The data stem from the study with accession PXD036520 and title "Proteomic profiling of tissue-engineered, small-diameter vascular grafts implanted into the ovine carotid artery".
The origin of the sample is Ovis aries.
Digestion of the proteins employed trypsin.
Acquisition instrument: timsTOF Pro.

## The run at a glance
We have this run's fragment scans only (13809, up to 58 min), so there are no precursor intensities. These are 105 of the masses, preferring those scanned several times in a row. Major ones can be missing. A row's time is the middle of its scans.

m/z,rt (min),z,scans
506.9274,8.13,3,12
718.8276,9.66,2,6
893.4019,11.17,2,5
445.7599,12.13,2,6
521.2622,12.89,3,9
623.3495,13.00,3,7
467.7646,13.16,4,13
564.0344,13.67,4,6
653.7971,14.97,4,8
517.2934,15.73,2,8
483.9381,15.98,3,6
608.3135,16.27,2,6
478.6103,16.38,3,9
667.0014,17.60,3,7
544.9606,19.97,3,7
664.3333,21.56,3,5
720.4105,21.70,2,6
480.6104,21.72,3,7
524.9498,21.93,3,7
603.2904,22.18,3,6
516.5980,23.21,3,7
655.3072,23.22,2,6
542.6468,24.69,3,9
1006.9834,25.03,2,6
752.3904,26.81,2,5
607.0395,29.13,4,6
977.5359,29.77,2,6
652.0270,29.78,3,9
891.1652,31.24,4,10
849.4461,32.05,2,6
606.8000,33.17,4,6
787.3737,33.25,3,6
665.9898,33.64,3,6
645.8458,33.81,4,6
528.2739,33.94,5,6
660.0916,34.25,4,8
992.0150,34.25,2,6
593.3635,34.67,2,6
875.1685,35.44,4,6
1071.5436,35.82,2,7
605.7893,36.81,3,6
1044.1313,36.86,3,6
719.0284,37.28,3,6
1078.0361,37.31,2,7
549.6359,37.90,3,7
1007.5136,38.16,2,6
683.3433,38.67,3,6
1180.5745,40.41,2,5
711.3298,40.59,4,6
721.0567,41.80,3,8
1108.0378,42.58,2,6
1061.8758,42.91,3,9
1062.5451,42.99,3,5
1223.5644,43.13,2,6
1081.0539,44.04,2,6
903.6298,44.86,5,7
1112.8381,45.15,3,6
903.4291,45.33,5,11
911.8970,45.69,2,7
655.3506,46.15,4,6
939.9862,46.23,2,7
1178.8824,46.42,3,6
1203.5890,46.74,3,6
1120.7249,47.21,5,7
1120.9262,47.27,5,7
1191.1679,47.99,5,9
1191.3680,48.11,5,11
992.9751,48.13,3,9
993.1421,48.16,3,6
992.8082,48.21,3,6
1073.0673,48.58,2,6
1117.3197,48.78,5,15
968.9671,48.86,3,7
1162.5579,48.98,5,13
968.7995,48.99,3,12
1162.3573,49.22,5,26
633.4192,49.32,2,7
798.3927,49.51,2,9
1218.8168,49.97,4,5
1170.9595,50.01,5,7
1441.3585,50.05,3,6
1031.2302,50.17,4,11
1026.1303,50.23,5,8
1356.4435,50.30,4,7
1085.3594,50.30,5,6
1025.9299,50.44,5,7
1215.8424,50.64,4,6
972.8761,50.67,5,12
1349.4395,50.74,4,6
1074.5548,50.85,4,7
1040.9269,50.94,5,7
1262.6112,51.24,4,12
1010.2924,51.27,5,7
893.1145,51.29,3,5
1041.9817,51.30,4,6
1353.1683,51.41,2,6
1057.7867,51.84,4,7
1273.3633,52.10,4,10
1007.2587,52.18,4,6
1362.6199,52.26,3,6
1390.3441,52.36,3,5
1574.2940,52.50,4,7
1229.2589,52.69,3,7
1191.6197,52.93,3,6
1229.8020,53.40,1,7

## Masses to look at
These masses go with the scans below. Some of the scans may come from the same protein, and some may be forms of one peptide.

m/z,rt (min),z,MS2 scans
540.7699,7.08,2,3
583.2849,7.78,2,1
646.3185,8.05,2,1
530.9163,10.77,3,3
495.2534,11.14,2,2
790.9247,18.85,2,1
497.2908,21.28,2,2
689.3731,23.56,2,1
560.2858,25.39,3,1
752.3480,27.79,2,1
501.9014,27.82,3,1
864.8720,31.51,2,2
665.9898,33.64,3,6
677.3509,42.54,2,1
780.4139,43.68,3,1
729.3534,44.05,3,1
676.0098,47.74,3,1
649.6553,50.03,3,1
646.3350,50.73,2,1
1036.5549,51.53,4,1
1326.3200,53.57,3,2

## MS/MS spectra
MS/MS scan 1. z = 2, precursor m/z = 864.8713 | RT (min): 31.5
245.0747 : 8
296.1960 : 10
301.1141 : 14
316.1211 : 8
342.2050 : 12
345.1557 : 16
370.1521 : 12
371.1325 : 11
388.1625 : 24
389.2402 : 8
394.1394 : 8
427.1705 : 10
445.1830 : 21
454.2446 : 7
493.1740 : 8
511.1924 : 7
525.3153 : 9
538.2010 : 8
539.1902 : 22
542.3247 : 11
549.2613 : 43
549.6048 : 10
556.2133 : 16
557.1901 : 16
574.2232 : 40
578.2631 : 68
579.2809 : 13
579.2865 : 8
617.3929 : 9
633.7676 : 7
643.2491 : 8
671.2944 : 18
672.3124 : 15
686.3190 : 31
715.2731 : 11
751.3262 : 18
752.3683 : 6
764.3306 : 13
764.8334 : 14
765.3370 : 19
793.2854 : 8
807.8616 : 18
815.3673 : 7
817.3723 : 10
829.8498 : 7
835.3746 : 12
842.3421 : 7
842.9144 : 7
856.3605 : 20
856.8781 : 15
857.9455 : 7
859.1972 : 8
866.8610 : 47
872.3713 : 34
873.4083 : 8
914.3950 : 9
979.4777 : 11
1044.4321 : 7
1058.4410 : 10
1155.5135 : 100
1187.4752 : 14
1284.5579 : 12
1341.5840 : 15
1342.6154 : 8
Ranking: {"NSWGEPWGEHGWMR": "near certain"}
Annotated peaks:
370.1521: b3-H2O
371.1325: b3-NH3
388.1625: b3
427.1705: b4-H2O
445.1830: b4
549.2613: y4
556.2133: b5-H2O
574.2232: b5
578.2631: y9 2+
671.2944: y11 2+
686.3190: y5
764.3306: y12 2+
764.8334: y12 2+ isotope
765.3370: y12 2+ 2nd isotope
815.3673: y6
856.3605: parent-NH3 2+
1155.5135: y9
1284.5579: y10
1341.5840: y11

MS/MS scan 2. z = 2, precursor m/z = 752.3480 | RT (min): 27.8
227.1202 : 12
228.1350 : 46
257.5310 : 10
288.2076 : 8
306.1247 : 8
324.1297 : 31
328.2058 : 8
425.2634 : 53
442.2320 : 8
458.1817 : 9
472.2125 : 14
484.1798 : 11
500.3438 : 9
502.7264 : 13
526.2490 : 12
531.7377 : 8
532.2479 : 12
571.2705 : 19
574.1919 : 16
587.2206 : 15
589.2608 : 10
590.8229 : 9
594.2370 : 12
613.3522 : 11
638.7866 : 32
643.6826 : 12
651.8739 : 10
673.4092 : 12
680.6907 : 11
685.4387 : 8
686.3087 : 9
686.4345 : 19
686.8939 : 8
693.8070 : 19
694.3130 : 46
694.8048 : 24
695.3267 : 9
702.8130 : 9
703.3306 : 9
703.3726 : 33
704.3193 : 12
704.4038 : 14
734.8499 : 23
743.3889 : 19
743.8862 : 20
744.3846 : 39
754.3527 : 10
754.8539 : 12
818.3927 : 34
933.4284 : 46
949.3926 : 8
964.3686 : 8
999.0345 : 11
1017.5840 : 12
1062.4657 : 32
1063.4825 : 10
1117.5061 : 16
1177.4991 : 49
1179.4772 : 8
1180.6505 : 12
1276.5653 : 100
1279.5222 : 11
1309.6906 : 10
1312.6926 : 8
Ranking: {"VQVDEDDFMHIR": "near certain"}
Annotated peaks:
228.1350: b2
288.2076: y2
425.2634: y3
442.2320: b4
531.7377: y8 2+
571.2705: b5
589.2608: y9 2+
638.7866: y10 2+
686.3087: b6
693.8070: y11-H2O 2+
694.3130: y11-NH3 2+
702.8130: y11 2+
703.3726: y5
818.3927: y6
933.4284: y7
1062.4657: y8
1177.4991: y9
1276.5653: y10
Likely also present: HGEYGFQNALIVR, charge 2, m/z 752.39; its peaks: b3 324.1297, y6 685.4387, y9 1017.5840, b10 1117.5061, y10 1180.6505, y11 1309.6906

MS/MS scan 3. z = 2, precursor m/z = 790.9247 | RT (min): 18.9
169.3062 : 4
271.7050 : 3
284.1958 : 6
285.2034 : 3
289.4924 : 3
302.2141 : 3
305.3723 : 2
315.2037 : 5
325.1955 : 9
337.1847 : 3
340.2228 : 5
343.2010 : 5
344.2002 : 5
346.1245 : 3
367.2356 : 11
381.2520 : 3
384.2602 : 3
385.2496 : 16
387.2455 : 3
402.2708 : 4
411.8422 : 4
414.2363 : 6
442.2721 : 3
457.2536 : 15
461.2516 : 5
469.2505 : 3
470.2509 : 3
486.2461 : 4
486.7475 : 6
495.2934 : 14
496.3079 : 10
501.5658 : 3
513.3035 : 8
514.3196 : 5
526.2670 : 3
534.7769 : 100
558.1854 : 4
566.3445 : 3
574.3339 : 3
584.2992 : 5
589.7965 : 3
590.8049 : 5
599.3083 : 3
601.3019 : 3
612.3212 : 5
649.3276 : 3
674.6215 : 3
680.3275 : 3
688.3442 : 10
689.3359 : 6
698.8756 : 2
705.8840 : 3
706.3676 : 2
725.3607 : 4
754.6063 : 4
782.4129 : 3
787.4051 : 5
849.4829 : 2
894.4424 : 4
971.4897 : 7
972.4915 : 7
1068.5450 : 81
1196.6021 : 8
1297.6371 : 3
Ranking: {"AVLTQPPSVSGSPGQR": "near certain"}
Annotated peaks:
284.1958: b3
367.2356: b4-H2O
385.2496: b4
457.2536: y4
486.2461: y10 2+
495.2934: b5-H2O
513.3035: b5
526.2670: y5-H2O
534.7769: y11 2+
589.7965: y12-H2O 2+
601.3019: y6
649.3276: y13 2+
688.3442: y7
705.8840: y14 2+
782.4129: parent-NH3 2+
787.4051: y8
971.4897: y10
972.4915: y10 isotope
1068.5450: y11
1196.6021: y12
1297.6371: y13

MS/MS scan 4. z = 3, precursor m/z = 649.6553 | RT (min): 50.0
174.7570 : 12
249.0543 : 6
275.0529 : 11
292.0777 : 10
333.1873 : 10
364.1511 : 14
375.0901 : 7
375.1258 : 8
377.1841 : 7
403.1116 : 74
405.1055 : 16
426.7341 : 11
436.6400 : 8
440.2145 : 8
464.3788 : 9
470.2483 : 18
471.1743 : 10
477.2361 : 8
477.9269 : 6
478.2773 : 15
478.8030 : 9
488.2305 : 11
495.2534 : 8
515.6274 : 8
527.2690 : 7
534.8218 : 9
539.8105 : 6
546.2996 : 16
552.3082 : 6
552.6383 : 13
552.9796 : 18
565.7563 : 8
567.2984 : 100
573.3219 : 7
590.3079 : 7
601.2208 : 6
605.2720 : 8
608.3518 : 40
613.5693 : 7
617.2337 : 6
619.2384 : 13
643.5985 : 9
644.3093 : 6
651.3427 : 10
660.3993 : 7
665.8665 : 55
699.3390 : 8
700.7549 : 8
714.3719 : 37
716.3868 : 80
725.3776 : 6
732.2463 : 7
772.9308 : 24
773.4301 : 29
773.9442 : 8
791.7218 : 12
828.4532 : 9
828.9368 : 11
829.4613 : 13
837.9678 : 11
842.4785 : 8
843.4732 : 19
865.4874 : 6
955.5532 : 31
Ranking: {"C(cam)MQ(-nh3)LTDFILKFPHSAR": "likely"}
Annotated peaks:
292.0777: b2
333.1873: y3
364.1511: TDF internal
403.1116: b3
470.2483: y4
477.2361: LTDF internal
478.2773: y8 2+
515.6274: y13 3+
534.8218: y9 2+
552.6383: y14 3+
567.2984: y5
608.3518: y10 2+
617.2337: b5
665.8665: y11 2+
714.3719: y6
716.3868: y12 2+
772.9308: y13 2+
773.4301: y13 2+ isotope
828.4532: y14 2+
842.4785: y7
955.5532: y8

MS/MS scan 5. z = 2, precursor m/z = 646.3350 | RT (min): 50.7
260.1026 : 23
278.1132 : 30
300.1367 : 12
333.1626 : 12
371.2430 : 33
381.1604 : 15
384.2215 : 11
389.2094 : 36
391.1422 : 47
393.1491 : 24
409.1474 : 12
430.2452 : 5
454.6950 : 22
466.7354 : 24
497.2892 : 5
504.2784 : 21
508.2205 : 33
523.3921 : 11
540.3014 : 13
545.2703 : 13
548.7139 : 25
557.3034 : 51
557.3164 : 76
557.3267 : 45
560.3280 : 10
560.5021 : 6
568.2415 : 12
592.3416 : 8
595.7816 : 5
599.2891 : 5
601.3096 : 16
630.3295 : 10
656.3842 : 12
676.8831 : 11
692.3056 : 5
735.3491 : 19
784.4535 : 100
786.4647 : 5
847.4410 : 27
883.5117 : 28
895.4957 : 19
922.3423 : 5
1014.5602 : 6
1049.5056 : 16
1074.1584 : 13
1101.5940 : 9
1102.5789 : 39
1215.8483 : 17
Ranking: {"(carb)-FSMVQVWPVR": "very likely"}
Annotated peaks:
260.1026: b2-H2O
278.1132: b2
371.2430: y3
381.1604: a3
391.1422: b3-H2O
409.1474: b3
508.2205: b4
540.3014: y4-NH3
557.3164: y4
656.3842: y5
735.3491: b6
784.4535: y6
883.5117: y7
1014.5602: y8
1101.5940: y9

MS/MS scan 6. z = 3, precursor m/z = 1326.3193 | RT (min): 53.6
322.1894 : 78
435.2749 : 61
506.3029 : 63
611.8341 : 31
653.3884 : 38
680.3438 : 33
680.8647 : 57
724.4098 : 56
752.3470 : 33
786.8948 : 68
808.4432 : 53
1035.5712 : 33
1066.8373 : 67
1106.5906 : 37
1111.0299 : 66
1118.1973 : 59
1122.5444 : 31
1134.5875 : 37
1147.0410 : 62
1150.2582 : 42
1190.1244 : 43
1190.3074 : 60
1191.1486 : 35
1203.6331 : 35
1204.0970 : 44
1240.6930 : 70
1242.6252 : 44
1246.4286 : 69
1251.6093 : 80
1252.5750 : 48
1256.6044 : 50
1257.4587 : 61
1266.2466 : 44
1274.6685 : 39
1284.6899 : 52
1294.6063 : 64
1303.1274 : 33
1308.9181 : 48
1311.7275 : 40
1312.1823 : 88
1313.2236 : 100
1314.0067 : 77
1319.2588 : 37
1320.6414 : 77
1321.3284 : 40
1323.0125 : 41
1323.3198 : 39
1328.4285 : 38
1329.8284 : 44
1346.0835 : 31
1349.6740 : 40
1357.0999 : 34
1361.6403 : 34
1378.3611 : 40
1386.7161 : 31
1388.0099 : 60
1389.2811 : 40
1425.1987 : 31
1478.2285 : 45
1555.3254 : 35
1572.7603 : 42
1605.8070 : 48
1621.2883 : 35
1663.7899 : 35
Ranking: {"VMEYINRLDNYDAPDIANIAISNELFEEAFAIFR": "toss-up"}
Annotated peaks:
322.1894: y2
435.2749: y3
506.3029: y4
653.3884: y5
724.4098: y6
786.8948: y13 2+
1111.0299: b19 2+
1294.6063: b23-H2O 2+
1320.6414: parent-NH3 3+
1572.7603: y13
1605.8070: y28-NH3 2+

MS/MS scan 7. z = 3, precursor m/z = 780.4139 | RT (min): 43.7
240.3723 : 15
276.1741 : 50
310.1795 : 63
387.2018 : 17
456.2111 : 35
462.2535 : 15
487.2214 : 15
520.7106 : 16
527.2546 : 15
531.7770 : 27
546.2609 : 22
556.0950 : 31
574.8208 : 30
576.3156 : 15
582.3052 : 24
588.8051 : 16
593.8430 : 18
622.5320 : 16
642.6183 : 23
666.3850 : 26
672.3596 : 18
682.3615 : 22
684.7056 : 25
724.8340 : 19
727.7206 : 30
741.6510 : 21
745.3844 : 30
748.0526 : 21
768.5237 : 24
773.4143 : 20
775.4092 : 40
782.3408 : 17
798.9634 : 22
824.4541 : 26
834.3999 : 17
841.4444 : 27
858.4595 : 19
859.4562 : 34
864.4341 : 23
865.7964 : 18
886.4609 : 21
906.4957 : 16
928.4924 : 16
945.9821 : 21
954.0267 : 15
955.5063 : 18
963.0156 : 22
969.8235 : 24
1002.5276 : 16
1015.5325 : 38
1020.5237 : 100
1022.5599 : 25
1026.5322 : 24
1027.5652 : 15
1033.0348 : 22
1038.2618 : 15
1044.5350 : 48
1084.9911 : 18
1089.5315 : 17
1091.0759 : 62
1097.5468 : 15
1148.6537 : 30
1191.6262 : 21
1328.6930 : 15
Ranking: {"SAEKEISLWFKPEELIEYK": "near certain"}
Annotated peaks:
310.1795: y2
387.2018: SLW internal
462.2535: WFK internal
527.2546: b5-H2O
574.8208: y9 2+
684.7056: y16 3+
727.7206: y17 3+
745.3844: b7
773.4143: b13 2+
841.4444: y13 2+
858.4595: b8
1002.5276: y8-H2O
1015.5325: b17 2+
1020.5237: y8
1026.5322: b9-H2O
1044.5350: b9
1091.0759: y17 2+
1191.6262: b10

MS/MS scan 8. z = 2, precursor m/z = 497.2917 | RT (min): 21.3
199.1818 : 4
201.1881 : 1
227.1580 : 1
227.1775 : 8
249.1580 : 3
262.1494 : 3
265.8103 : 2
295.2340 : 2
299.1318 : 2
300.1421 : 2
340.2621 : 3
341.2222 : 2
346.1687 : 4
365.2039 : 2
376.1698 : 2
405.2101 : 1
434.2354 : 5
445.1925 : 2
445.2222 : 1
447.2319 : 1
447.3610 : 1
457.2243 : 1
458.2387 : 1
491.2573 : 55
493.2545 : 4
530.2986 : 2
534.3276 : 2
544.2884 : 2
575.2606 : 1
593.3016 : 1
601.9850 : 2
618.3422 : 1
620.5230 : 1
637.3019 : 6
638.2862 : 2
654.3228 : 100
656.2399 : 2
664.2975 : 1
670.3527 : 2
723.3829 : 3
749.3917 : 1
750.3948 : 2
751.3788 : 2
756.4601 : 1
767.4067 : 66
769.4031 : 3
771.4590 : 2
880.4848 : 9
Ranking: {"LLIYGATSR": "near certain"}
Annotated peaks:
199.1818: a2
227.1775: b2
262.1494: y2
340.2621: b3
346.1687: y3-NH3
434.2354: y4
491.2573: y5
637.3019: y6-NH3
654.3228: y6
749.3917: y7-H2O
767.4067: y7
880.4848: y8

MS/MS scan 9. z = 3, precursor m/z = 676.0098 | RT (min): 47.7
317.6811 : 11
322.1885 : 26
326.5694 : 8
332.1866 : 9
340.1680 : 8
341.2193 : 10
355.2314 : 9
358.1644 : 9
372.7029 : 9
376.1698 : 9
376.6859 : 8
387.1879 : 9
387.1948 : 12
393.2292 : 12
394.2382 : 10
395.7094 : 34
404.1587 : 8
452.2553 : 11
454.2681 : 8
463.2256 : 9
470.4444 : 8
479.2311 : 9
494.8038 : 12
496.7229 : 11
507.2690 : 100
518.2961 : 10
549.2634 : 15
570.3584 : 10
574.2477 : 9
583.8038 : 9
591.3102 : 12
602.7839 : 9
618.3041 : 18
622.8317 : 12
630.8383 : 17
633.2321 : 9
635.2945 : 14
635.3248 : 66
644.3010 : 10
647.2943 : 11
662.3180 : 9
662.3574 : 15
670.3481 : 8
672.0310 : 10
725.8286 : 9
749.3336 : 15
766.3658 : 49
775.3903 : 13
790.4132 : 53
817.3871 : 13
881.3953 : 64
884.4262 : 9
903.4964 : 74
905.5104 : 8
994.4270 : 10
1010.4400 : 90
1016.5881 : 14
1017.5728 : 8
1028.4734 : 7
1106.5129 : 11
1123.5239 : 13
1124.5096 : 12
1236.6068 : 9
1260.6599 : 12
Ranking: {"IKADYAQLLEDMQNAFR": "near certain"}
Annotated peaks:
322.1885: y2
358.1644: LED internal
387.1948: b7-NH3 2+
393.2292: y3
395.7094: b7 2+
452.2553: b8 2+
496.7229: y8-H2O 2+
507.2690: y4
591.3102: b5
618.3041: y5-NH3
630.8383: b11 2+
635.3248: y5
662.3574: b6
749.3336: y6-NH3
766.3658: y6
790.4132: b7
817.3871: b14 2+
881.3953: y7
903.4964: b8
1010.4400: y8
1016.5881: b9
1106.5129: y9-NH3
1123.5239: y9
1236.6068: y10
1260.6599: b11

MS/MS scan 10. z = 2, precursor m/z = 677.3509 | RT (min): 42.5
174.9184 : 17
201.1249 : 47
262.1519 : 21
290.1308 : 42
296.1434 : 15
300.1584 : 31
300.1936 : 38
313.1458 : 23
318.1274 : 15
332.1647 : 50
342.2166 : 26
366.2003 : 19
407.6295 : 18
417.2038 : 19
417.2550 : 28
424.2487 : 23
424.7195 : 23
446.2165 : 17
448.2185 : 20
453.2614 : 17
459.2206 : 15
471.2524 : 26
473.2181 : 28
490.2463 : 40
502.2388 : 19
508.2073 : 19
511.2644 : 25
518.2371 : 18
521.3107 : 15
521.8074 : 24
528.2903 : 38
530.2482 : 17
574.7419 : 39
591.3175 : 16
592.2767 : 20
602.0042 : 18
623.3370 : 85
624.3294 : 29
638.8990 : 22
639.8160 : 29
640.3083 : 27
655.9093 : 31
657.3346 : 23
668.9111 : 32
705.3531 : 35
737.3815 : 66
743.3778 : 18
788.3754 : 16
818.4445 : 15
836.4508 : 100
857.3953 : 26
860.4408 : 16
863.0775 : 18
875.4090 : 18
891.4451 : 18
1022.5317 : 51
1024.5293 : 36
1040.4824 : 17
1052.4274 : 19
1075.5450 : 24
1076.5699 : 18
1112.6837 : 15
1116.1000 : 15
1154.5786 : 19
Ranking: {"SLMWVNKESFL": "near certain"}
Annotated peaks:
201.1249: b2
332.1647: b3
366.2003: y3
459.2206: NKES internal
471.2524: VNKE internal
490.2463: a4
518.2371: b4
528.2903: WVNK internal
623.3370: y5
737.3815: y6
818.4445: y7-H2O
836.4508: y7
1022.5317: y8
1075.5450: b9

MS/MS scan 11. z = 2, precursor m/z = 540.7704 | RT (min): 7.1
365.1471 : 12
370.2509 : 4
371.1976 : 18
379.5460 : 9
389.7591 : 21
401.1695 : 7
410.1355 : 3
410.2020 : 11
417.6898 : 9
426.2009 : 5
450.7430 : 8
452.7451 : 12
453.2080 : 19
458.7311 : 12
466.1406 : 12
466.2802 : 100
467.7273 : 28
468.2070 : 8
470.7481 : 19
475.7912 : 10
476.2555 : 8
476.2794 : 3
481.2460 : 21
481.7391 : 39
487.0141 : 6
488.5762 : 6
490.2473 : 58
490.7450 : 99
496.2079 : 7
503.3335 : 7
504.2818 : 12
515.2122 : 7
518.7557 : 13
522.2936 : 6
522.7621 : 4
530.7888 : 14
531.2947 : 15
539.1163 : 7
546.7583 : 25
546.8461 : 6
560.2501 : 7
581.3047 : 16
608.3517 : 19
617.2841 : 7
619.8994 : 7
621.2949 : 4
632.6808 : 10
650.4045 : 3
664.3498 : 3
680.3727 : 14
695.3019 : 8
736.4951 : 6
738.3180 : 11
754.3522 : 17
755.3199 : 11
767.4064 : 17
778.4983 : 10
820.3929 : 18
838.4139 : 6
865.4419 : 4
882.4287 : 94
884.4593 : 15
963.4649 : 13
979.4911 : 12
Ranking: {"TPDSVDYRK": "near certain"}
Annotated peaks:
401.1695: b4
466.2802: y3
481.2460: y8-H2O 2+
481.7391: y8-NH3 2+
490.2473: y8 2+
581.3047: y4
680.3727: y5
767.4064: y6
882.4287: y7
979.4911: y8

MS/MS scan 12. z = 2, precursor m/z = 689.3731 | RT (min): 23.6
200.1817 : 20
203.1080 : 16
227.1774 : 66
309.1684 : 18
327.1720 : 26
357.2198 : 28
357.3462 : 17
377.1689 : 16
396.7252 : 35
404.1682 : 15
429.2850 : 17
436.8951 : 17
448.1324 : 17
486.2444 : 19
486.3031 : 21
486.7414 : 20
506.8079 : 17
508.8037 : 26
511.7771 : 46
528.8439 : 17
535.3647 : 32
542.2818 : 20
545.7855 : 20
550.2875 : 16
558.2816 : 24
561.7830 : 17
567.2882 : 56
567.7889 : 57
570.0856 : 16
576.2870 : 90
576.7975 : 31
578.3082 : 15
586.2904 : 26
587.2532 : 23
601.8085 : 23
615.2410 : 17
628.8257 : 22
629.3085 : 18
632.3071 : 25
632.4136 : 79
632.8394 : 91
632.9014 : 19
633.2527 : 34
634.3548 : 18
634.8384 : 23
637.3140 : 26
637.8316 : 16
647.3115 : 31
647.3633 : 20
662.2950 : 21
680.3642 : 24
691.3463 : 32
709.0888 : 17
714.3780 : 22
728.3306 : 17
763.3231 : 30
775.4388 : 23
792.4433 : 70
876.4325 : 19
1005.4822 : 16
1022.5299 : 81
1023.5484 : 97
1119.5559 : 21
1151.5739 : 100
Ranking: {"LLETEC(cam)PKFLK": "near certain"}
Annotated peaks:
227.1774: b2
396.7252: y6 2+
486.2444: b8 2+
486.7414: b8 2+ isotope
511.7771: y8 2+
535.3647: y4
567.2882: y9-H2O 2+
567.7889: y9-NH3 2+
576.2870: y9 2+
632.4136: y5
632.8394: y10 2+
680.3642: parent-H2O 2+
728.3306: b6-H2O
792.4433: y6
1022.5299: y8
1151.5739: y9

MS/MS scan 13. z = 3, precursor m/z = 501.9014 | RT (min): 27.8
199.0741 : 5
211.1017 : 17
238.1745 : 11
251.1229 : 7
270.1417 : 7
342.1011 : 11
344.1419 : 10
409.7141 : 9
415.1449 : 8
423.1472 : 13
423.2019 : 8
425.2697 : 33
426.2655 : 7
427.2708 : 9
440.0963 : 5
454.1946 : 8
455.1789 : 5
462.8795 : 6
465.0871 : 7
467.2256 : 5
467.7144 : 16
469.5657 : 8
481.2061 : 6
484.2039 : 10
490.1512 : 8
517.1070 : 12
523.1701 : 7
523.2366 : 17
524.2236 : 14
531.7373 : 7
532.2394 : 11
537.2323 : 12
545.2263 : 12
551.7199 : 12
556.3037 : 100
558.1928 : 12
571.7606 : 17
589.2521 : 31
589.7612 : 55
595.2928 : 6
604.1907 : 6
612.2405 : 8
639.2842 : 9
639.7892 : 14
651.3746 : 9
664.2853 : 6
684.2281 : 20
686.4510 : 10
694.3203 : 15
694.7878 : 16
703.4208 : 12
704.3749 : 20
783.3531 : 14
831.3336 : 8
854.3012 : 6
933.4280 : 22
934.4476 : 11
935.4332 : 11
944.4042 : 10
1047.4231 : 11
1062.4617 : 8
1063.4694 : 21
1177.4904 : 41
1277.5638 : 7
Same neutral mass as scan 2, at another charge and at about the same time. Shared peaks include that scan's y3, y7, y8, y8 2+, y9 and y9 2+.
Ranking: {"VQVDEDDFMHIR": "very likely"}
Annotated peaks:
270.1417: y4-NH3 2+
425.2697: y3
531.7373: y8 2+
556.3037: y4
589.2521: y9 2+
933.4280: y7
1062.4617: y8
1177.4904: y9

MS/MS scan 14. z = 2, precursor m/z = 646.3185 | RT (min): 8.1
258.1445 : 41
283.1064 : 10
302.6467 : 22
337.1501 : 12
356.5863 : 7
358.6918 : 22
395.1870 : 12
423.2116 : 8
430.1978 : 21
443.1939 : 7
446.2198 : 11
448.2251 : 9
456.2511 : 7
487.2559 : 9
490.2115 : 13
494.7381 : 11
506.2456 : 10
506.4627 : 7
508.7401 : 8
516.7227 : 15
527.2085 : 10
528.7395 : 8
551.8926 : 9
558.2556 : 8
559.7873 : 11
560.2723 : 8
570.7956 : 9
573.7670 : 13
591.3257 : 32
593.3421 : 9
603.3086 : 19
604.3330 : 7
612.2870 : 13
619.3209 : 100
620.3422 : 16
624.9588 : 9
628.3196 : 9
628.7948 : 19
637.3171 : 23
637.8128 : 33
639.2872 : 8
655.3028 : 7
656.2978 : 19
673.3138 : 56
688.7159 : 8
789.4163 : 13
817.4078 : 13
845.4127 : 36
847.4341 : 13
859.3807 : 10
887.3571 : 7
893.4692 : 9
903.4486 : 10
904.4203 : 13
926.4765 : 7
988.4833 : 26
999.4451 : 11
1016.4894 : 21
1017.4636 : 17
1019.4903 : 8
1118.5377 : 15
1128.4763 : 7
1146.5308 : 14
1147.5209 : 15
Ranking: {"GYREIPEGNEK": "near certain"}
Annotated peaks:
258.1445: y2-H2O
358.6918: b6 2+
423.2116: b7 2+
430.1978: y4-NH3
506.2456: b4
508.7401: b9 2+
527.2085: PEGNE internal
558.2556: y5-H2O
591.3257: a5
619.3209: b5
637.3171: parent-H2O 2+
637.8128: parent-NH3 2+
655.3028: y6-H2O
656.2978: y6-NH3
673.3138: y6
845.4127: b7
988.4833: a9
999.4451: b9-NH3
1016.4894: b9
1128.4763: b10-NH3

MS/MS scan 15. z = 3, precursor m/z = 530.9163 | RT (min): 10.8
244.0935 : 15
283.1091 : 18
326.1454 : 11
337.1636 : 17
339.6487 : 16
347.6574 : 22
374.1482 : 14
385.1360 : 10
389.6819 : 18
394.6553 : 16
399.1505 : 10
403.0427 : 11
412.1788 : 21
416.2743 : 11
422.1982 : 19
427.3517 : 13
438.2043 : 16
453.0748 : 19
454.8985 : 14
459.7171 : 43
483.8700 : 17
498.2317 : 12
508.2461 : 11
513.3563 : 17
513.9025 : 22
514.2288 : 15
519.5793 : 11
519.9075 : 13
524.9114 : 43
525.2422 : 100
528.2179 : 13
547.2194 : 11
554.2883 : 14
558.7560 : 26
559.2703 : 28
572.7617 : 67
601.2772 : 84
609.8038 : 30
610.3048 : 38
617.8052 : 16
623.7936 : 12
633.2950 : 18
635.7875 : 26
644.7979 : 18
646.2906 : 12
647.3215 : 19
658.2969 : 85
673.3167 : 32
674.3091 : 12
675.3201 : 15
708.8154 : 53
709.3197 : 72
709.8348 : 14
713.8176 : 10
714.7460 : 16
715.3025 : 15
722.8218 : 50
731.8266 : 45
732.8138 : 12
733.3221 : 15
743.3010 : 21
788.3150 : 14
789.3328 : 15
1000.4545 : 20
Against scan 14, this peptide measures about 299.10 Da heavier. Shared peaks include scan 14's y6. Moved by the same mass, divided by the ion's charge: scan 14's b6 2+ to 508.2461 (b8 2+ here), b7 2+ to 572.7617 (b9 2+ here), b9 2+ to 658.2969 (b11 2+ here).
Ranking: {"C(pyrocam)RGYREIPEGNEK": "likely"}
Annotated peaks:
337.1636: y6 2+
394.6553: b6-NH3 2+
459.7171: b7 2+
508.2461: b8 2+
524.9114: parent-H2O 3+
525.2422: parent-NH3 3+
572.7617: b9 2+
601.2772: b10 2+
617.8052: y10 2+
658.2969: b11 2+
673.3167: y6
713.8176: b12-H2O 2+
722.8218: b12 2+
788.3150: b6-NH3

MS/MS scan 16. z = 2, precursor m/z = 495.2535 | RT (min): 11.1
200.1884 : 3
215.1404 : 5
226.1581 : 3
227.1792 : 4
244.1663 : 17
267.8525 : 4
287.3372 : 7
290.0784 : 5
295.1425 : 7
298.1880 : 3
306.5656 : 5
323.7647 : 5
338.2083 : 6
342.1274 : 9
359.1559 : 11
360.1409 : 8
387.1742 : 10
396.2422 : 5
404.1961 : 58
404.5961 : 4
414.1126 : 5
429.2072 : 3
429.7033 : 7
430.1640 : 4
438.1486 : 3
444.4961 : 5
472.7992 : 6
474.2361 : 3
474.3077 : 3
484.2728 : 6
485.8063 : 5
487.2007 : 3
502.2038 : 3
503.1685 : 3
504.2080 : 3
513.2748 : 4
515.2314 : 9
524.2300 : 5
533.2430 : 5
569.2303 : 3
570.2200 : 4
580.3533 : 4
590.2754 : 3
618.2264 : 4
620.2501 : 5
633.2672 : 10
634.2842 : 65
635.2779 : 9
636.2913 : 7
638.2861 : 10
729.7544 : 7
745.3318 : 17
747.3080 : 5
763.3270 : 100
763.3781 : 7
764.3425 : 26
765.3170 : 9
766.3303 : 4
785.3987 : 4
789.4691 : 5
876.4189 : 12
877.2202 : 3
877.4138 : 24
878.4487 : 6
Against scan 12, the neutral mass is about 388.24 Da lighter. Shared peaks include that scan's b2. Shifted by that mass: scan 12's y6 to 404.1961 (y3 here), y8 to 634.2842 (y5 here), y9 to 763.3270 (y6 here).
Ranking: {"LLETEC(cam)PK": "near certain"}
Annotated peaks:
227.1792: b2
244.1663: y2
338.2083: b3-H2O
360.1409: ETE internal
387.1742: y3-NH3
404.1961: y3
429.7033: y7-H2O 2+
515.2314: y4-H2O
533.2430: y4
634.2842: y5
745.3318: y6-H2O
763.3270: y6
876.4189: y7

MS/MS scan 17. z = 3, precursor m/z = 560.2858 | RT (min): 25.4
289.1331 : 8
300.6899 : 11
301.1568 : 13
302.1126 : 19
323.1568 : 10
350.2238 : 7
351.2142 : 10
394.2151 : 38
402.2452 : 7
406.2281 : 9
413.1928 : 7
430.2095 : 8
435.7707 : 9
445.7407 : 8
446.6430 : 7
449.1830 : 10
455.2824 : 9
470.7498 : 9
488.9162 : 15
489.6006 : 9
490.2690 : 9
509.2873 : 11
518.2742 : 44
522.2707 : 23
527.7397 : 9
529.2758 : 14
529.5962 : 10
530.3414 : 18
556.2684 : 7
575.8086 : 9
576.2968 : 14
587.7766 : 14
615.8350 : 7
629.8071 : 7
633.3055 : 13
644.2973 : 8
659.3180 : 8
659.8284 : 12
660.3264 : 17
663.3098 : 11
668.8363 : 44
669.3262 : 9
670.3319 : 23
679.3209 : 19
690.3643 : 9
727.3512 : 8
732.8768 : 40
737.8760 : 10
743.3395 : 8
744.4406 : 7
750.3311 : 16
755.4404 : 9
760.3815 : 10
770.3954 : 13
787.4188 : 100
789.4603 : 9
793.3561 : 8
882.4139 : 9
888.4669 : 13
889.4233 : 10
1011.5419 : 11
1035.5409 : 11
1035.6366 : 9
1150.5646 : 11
Ranking: {"DVKWDFTPC(cam)KNLR": "near certain"}
Annotated peaks:
289.1331: C(cam)K internal
302.1126: WD internal
394.2151: y6 2+
402.2452: y3
430.2095: KWD internal
449.1830: WDF internal
488.9162: y11 3+
518.2742: y8 2+
529.2758: b4
530.3414: y4
644.2973: b5
659.8284: y10-H2O 2+
660.3264: y10-H2O 2+ isotope
668.8363: y10 2+
690.3643: y5
732.8768: y11 2+
770.3954: y6-NH3
787.4188: y6
888.4669: y7
1035.5409: y8
1150.5646: y9

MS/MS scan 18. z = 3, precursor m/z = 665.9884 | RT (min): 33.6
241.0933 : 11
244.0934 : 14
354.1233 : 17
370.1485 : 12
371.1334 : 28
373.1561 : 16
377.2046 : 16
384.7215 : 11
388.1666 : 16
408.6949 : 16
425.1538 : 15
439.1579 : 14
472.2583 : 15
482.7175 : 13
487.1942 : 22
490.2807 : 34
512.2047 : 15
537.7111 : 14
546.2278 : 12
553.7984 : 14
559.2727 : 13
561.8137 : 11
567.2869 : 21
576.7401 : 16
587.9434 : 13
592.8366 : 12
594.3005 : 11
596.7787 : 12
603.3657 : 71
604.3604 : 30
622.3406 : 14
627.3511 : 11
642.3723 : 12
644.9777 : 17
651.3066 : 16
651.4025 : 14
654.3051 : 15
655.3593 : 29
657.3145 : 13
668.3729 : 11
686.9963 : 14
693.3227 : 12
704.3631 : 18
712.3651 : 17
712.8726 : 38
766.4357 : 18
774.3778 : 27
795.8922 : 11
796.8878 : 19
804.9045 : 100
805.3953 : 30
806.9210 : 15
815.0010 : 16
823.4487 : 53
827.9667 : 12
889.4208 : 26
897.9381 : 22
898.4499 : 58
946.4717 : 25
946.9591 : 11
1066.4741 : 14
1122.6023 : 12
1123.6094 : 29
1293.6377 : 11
Ranking: {"NSWGENWGNKGYILMAR": "very likely"}
Annotated peaks:
370.1485: b3-H2O
371.1334: b3-NH3
388.1666: b3
487.1942: WGEN internal
490.2807: y4
561.8137: y10 2+
603.3657: y5
766.4357: y6
795.8922: y14-H2O 2+
804.9045: y14 2+
823.4487: y7
889.4208: y15-NH3 2+
897.9381: y15 2+
1122.6023: y10

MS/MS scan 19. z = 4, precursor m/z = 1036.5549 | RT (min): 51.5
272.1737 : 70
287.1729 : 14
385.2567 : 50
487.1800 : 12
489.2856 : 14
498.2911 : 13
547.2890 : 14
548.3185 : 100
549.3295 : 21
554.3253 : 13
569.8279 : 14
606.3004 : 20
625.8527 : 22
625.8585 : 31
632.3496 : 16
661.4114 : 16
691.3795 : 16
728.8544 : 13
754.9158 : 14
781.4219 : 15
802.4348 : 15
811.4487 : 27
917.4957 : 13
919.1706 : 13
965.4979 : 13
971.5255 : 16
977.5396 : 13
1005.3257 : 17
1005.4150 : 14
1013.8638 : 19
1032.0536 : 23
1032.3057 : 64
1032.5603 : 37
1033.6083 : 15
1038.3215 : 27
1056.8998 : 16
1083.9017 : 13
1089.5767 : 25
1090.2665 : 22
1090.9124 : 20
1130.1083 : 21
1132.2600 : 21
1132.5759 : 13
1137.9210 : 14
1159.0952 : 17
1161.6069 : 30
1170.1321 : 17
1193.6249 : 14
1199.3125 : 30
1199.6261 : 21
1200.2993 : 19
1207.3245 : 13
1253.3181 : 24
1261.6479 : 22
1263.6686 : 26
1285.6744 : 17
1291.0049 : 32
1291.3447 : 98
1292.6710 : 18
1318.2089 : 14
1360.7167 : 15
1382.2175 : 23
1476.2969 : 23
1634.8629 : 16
Ranking: {"TGKPLSVELGPGIMGAIFDGIQRPLSDISSQ(deam)TQSIYIPR": "long shot", "TGKPLSVELGPGIMGAIFDGIQ(deam)RPLSDISSQTQSIYIPR": "long shot"}
The doubt is over which residue is modified.
Annotated peaks for the leading candidate:
272.1737: y2
287.1729: b3
385.2567: y3
548.3185: y4
661.4114: y5
754.9158: b16 2+
802.4348: b17-H2O 2+
811.4487: b17 2+
917.4957: b27 3+
965.4979: y26 3+
977.5396: y8
1032.0536: parent-H2O 4+
1032.3057: parent-NH3 4+
1032.5603: parent-NH3 4+ isotope
1089.5767: y9-NH3
1132.5759: b33 3+
1161.6069: b34 3+
1193.6249: y10
1199.3125: b35 3+
1261.6479: y22 2+
1291.3447: b37 3+
1318.2089: b26 2+
1382.2175: y25 2+

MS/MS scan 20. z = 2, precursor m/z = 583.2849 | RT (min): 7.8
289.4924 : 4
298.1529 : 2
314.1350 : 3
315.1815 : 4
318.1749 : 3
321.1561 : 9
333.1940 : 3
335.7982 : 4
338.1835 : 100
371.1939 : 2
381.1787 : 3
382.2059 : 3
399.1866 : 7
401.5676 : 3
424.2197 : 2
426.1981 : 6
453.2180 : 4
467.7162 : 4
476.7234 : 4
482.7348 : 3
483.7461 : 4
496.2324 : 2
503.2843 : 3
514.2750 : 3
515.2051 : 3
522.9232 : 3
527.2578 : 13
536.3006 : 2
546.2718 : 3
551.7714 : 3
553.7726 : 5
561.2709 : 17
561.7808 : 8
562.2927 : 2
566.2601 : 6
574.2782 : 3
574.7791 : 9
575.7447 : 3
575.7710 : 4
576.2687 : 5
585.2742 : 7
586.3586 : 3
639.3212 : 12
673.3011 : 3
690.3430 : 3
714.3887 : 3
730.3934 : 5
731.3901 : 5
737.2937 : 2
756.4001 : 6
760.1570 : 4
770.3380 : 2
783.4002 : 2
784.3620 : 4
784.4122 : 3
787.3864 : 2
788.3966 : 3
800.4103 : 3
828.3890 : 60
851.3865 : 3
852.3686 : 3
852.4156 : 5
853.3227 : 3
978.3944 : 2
Ranking: {"GRTPDSVDYR": "near certain"}
Annotated peaks:
298.1529: b3-NH3
314.1350: TPD internal
315.1815: b3
321.1561: y2-NH3
338.1835: y2
399.1866: PDSV internal
426.1981: y7 2+
453.2180: y3
467.7162: y8-H2O 2+
476.7234: y8 2+
496.2324: b9 2+
527.2578: b5
574.2782: parent-H2O 2+
574.7791: parent-NH3 2+
639.3212: y5
828.3890: b8
851.3865: y7

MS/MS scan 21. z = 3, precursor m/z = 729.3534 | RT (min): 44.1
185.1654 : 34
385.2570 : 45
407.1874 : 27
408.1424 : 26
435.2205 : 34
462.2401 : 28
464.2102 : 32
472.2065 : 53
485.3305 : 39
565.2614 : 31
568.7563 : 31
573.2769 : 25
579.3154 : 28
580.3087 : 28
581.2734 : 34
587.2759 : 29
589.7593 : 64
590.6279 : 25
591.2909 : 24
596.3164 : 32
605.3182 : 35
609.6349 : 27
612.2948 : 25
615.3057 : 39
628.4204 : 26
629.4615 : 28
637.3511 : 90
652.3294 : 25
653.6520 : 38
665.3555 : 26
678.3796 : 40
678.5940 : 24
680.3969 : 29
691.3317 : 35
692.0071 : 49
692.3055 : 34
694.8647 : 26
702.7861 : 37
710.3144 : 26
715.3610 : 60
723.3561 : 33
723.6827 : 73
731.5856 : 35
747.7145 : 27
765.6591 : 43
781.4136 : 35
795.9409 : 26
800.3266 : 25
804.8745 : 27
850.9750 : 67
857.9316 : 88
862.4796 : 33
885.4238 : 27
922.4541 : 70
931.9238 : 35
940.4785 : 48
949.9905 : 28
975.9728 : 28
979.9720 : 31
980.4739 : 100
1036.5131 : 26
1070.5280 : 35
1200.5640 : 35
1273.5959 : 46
Ranking: {"(carb)-ALDEYYDKHFTEFVPLR": "very likely"}
Annotated peaks:
385.2570: y3
408.1424: DEY internal
472.2065: b4
589.7593: b9 2+
615.3057: y14 3+
637.3511: y10 2+
653.6520: y15 3+
694.8647: y11 2+
723.3561: parent-H2O 3+
723.6827: parent-NH3 3+
857.9316: y13 2+
922.4541: y14 2+
979.9720: y15 2+
1036.5131: y16 2+

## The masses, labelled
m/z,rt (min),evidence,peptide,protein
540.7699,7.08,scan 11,TPDSVDYRK,Aryl hydrocarbon receptor nuclear translocator (A0A836D8A4)
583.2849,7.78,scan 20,GRTPDSVDYR,Aryl hydrocarbon receptor nuclear translocator (A0A836D8A4)
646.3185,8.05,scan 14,GYREIPEGNEK,Aryl hydrocarbon receptor nuclear translocator (A0A836D8A4)
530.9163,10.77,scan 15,C(pyrocam)RGYREIPEGNEK (uncertain),"Aryl hydrocarbon receptor nuclear translocator (A0A836D8A4), if the peptide is right"
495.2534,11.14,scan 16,LLETEC(cam)PK,S100A8
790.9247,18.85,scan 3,AVLTQPPSVSGSPGQR,a variant or close relative of Uncharacterized protein (A0AC11CP74)
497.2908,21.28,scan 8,LLIYGATSR,Uncharacterized protein (A0AC11CP74)
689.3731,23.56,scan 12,LLETEC(cam)PKFLK,S100A8
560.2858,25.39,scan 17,DVKWDFTPC(cam)KNLR,V-type proton ATPase catalytic subunit A (A0A6P7EWC9)
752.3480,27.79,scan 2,VQVDEDDFMHIR,a variant or close relative of CSTB
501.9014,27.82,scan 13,VQVDEDDFMHIR,a variant or close relative of CSTB
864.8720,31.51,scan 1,NSWGEPWGEHGWMR,CTSZ
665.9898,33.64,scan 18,NSWGENWGNKGYILMAR,a variant or close relative of Aryl hydrocarbon receptor nuclear translocator (A0A836D8A4)
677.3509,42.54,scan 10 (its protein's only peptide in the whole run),SLMWVNKESFL,CNRIP1 (rests on one peptide)
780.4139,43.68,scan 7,SAEKEISLWFKPEELIEYK,Nucleoside diphosphate kinase (A0A835ZYB4)
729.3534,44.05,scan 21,(carb)-ALDEYYDKHFTEFVPLR,V-type proton ATPase catalytic subunit A (A0A6P7EWC9)
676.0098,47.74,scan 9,IKADYAQLLEDMQNAFR,V-type proton ATPase catalytic subunit A (A0A6P7EWC9)
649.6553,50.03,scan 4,C(cam)MQ(-nh3)LTDFILKFPHSAR (uncertain),"Large ribosomal subunit protein eL14 (A0A836CSP5), if the peptide is right"
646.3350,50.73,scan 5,(carb)-FSMVQVWPVR,V-type proton ATPase catalytic subunit A (A0A6P7EWC9)
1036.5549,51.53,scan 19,TGKPLSVELGPGIMGAIFDGIQRPLSDISSQ(deam)TQSIYIPR (only a guess),"V-type proton ATPase catalytic subunit A (A0A6P7EWC9), if the peptide is right"
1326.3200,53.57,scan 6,VMEYINRLDNYDAPDIANIAISNELFEEAFAIFR (uncertain),"CLTC, if the peptide is right"

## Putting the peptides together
- Scans 3 and 8: 2 peptides of Uncharacterized protein (A0AC11CP74) or of its close relatives.
- Scans 5, 9, 17 and 21: 4 peptides of V-type proton ATPase catalytic subunit A (JEQ12_001371, A0A6P7EWC9). These scans cover residues 131-143, 204-213, 461-477 and 598-614 of its 618 residues. Scan 19 may belong here too.
- Scans 11, 14, 18 and 20: 4 peptides of Aryl hydrocarbon receptor nuclear translocator (JEQ12_000816, A0A836D8A4) or of its close relatives. Scan 15 may belong here too.
- Scans 12 and 16: 2 peptides of S100 calcium binding protein A8 (S100A8, A0AC11DZN8). These scans cover residues 37-47 of its 89 residues.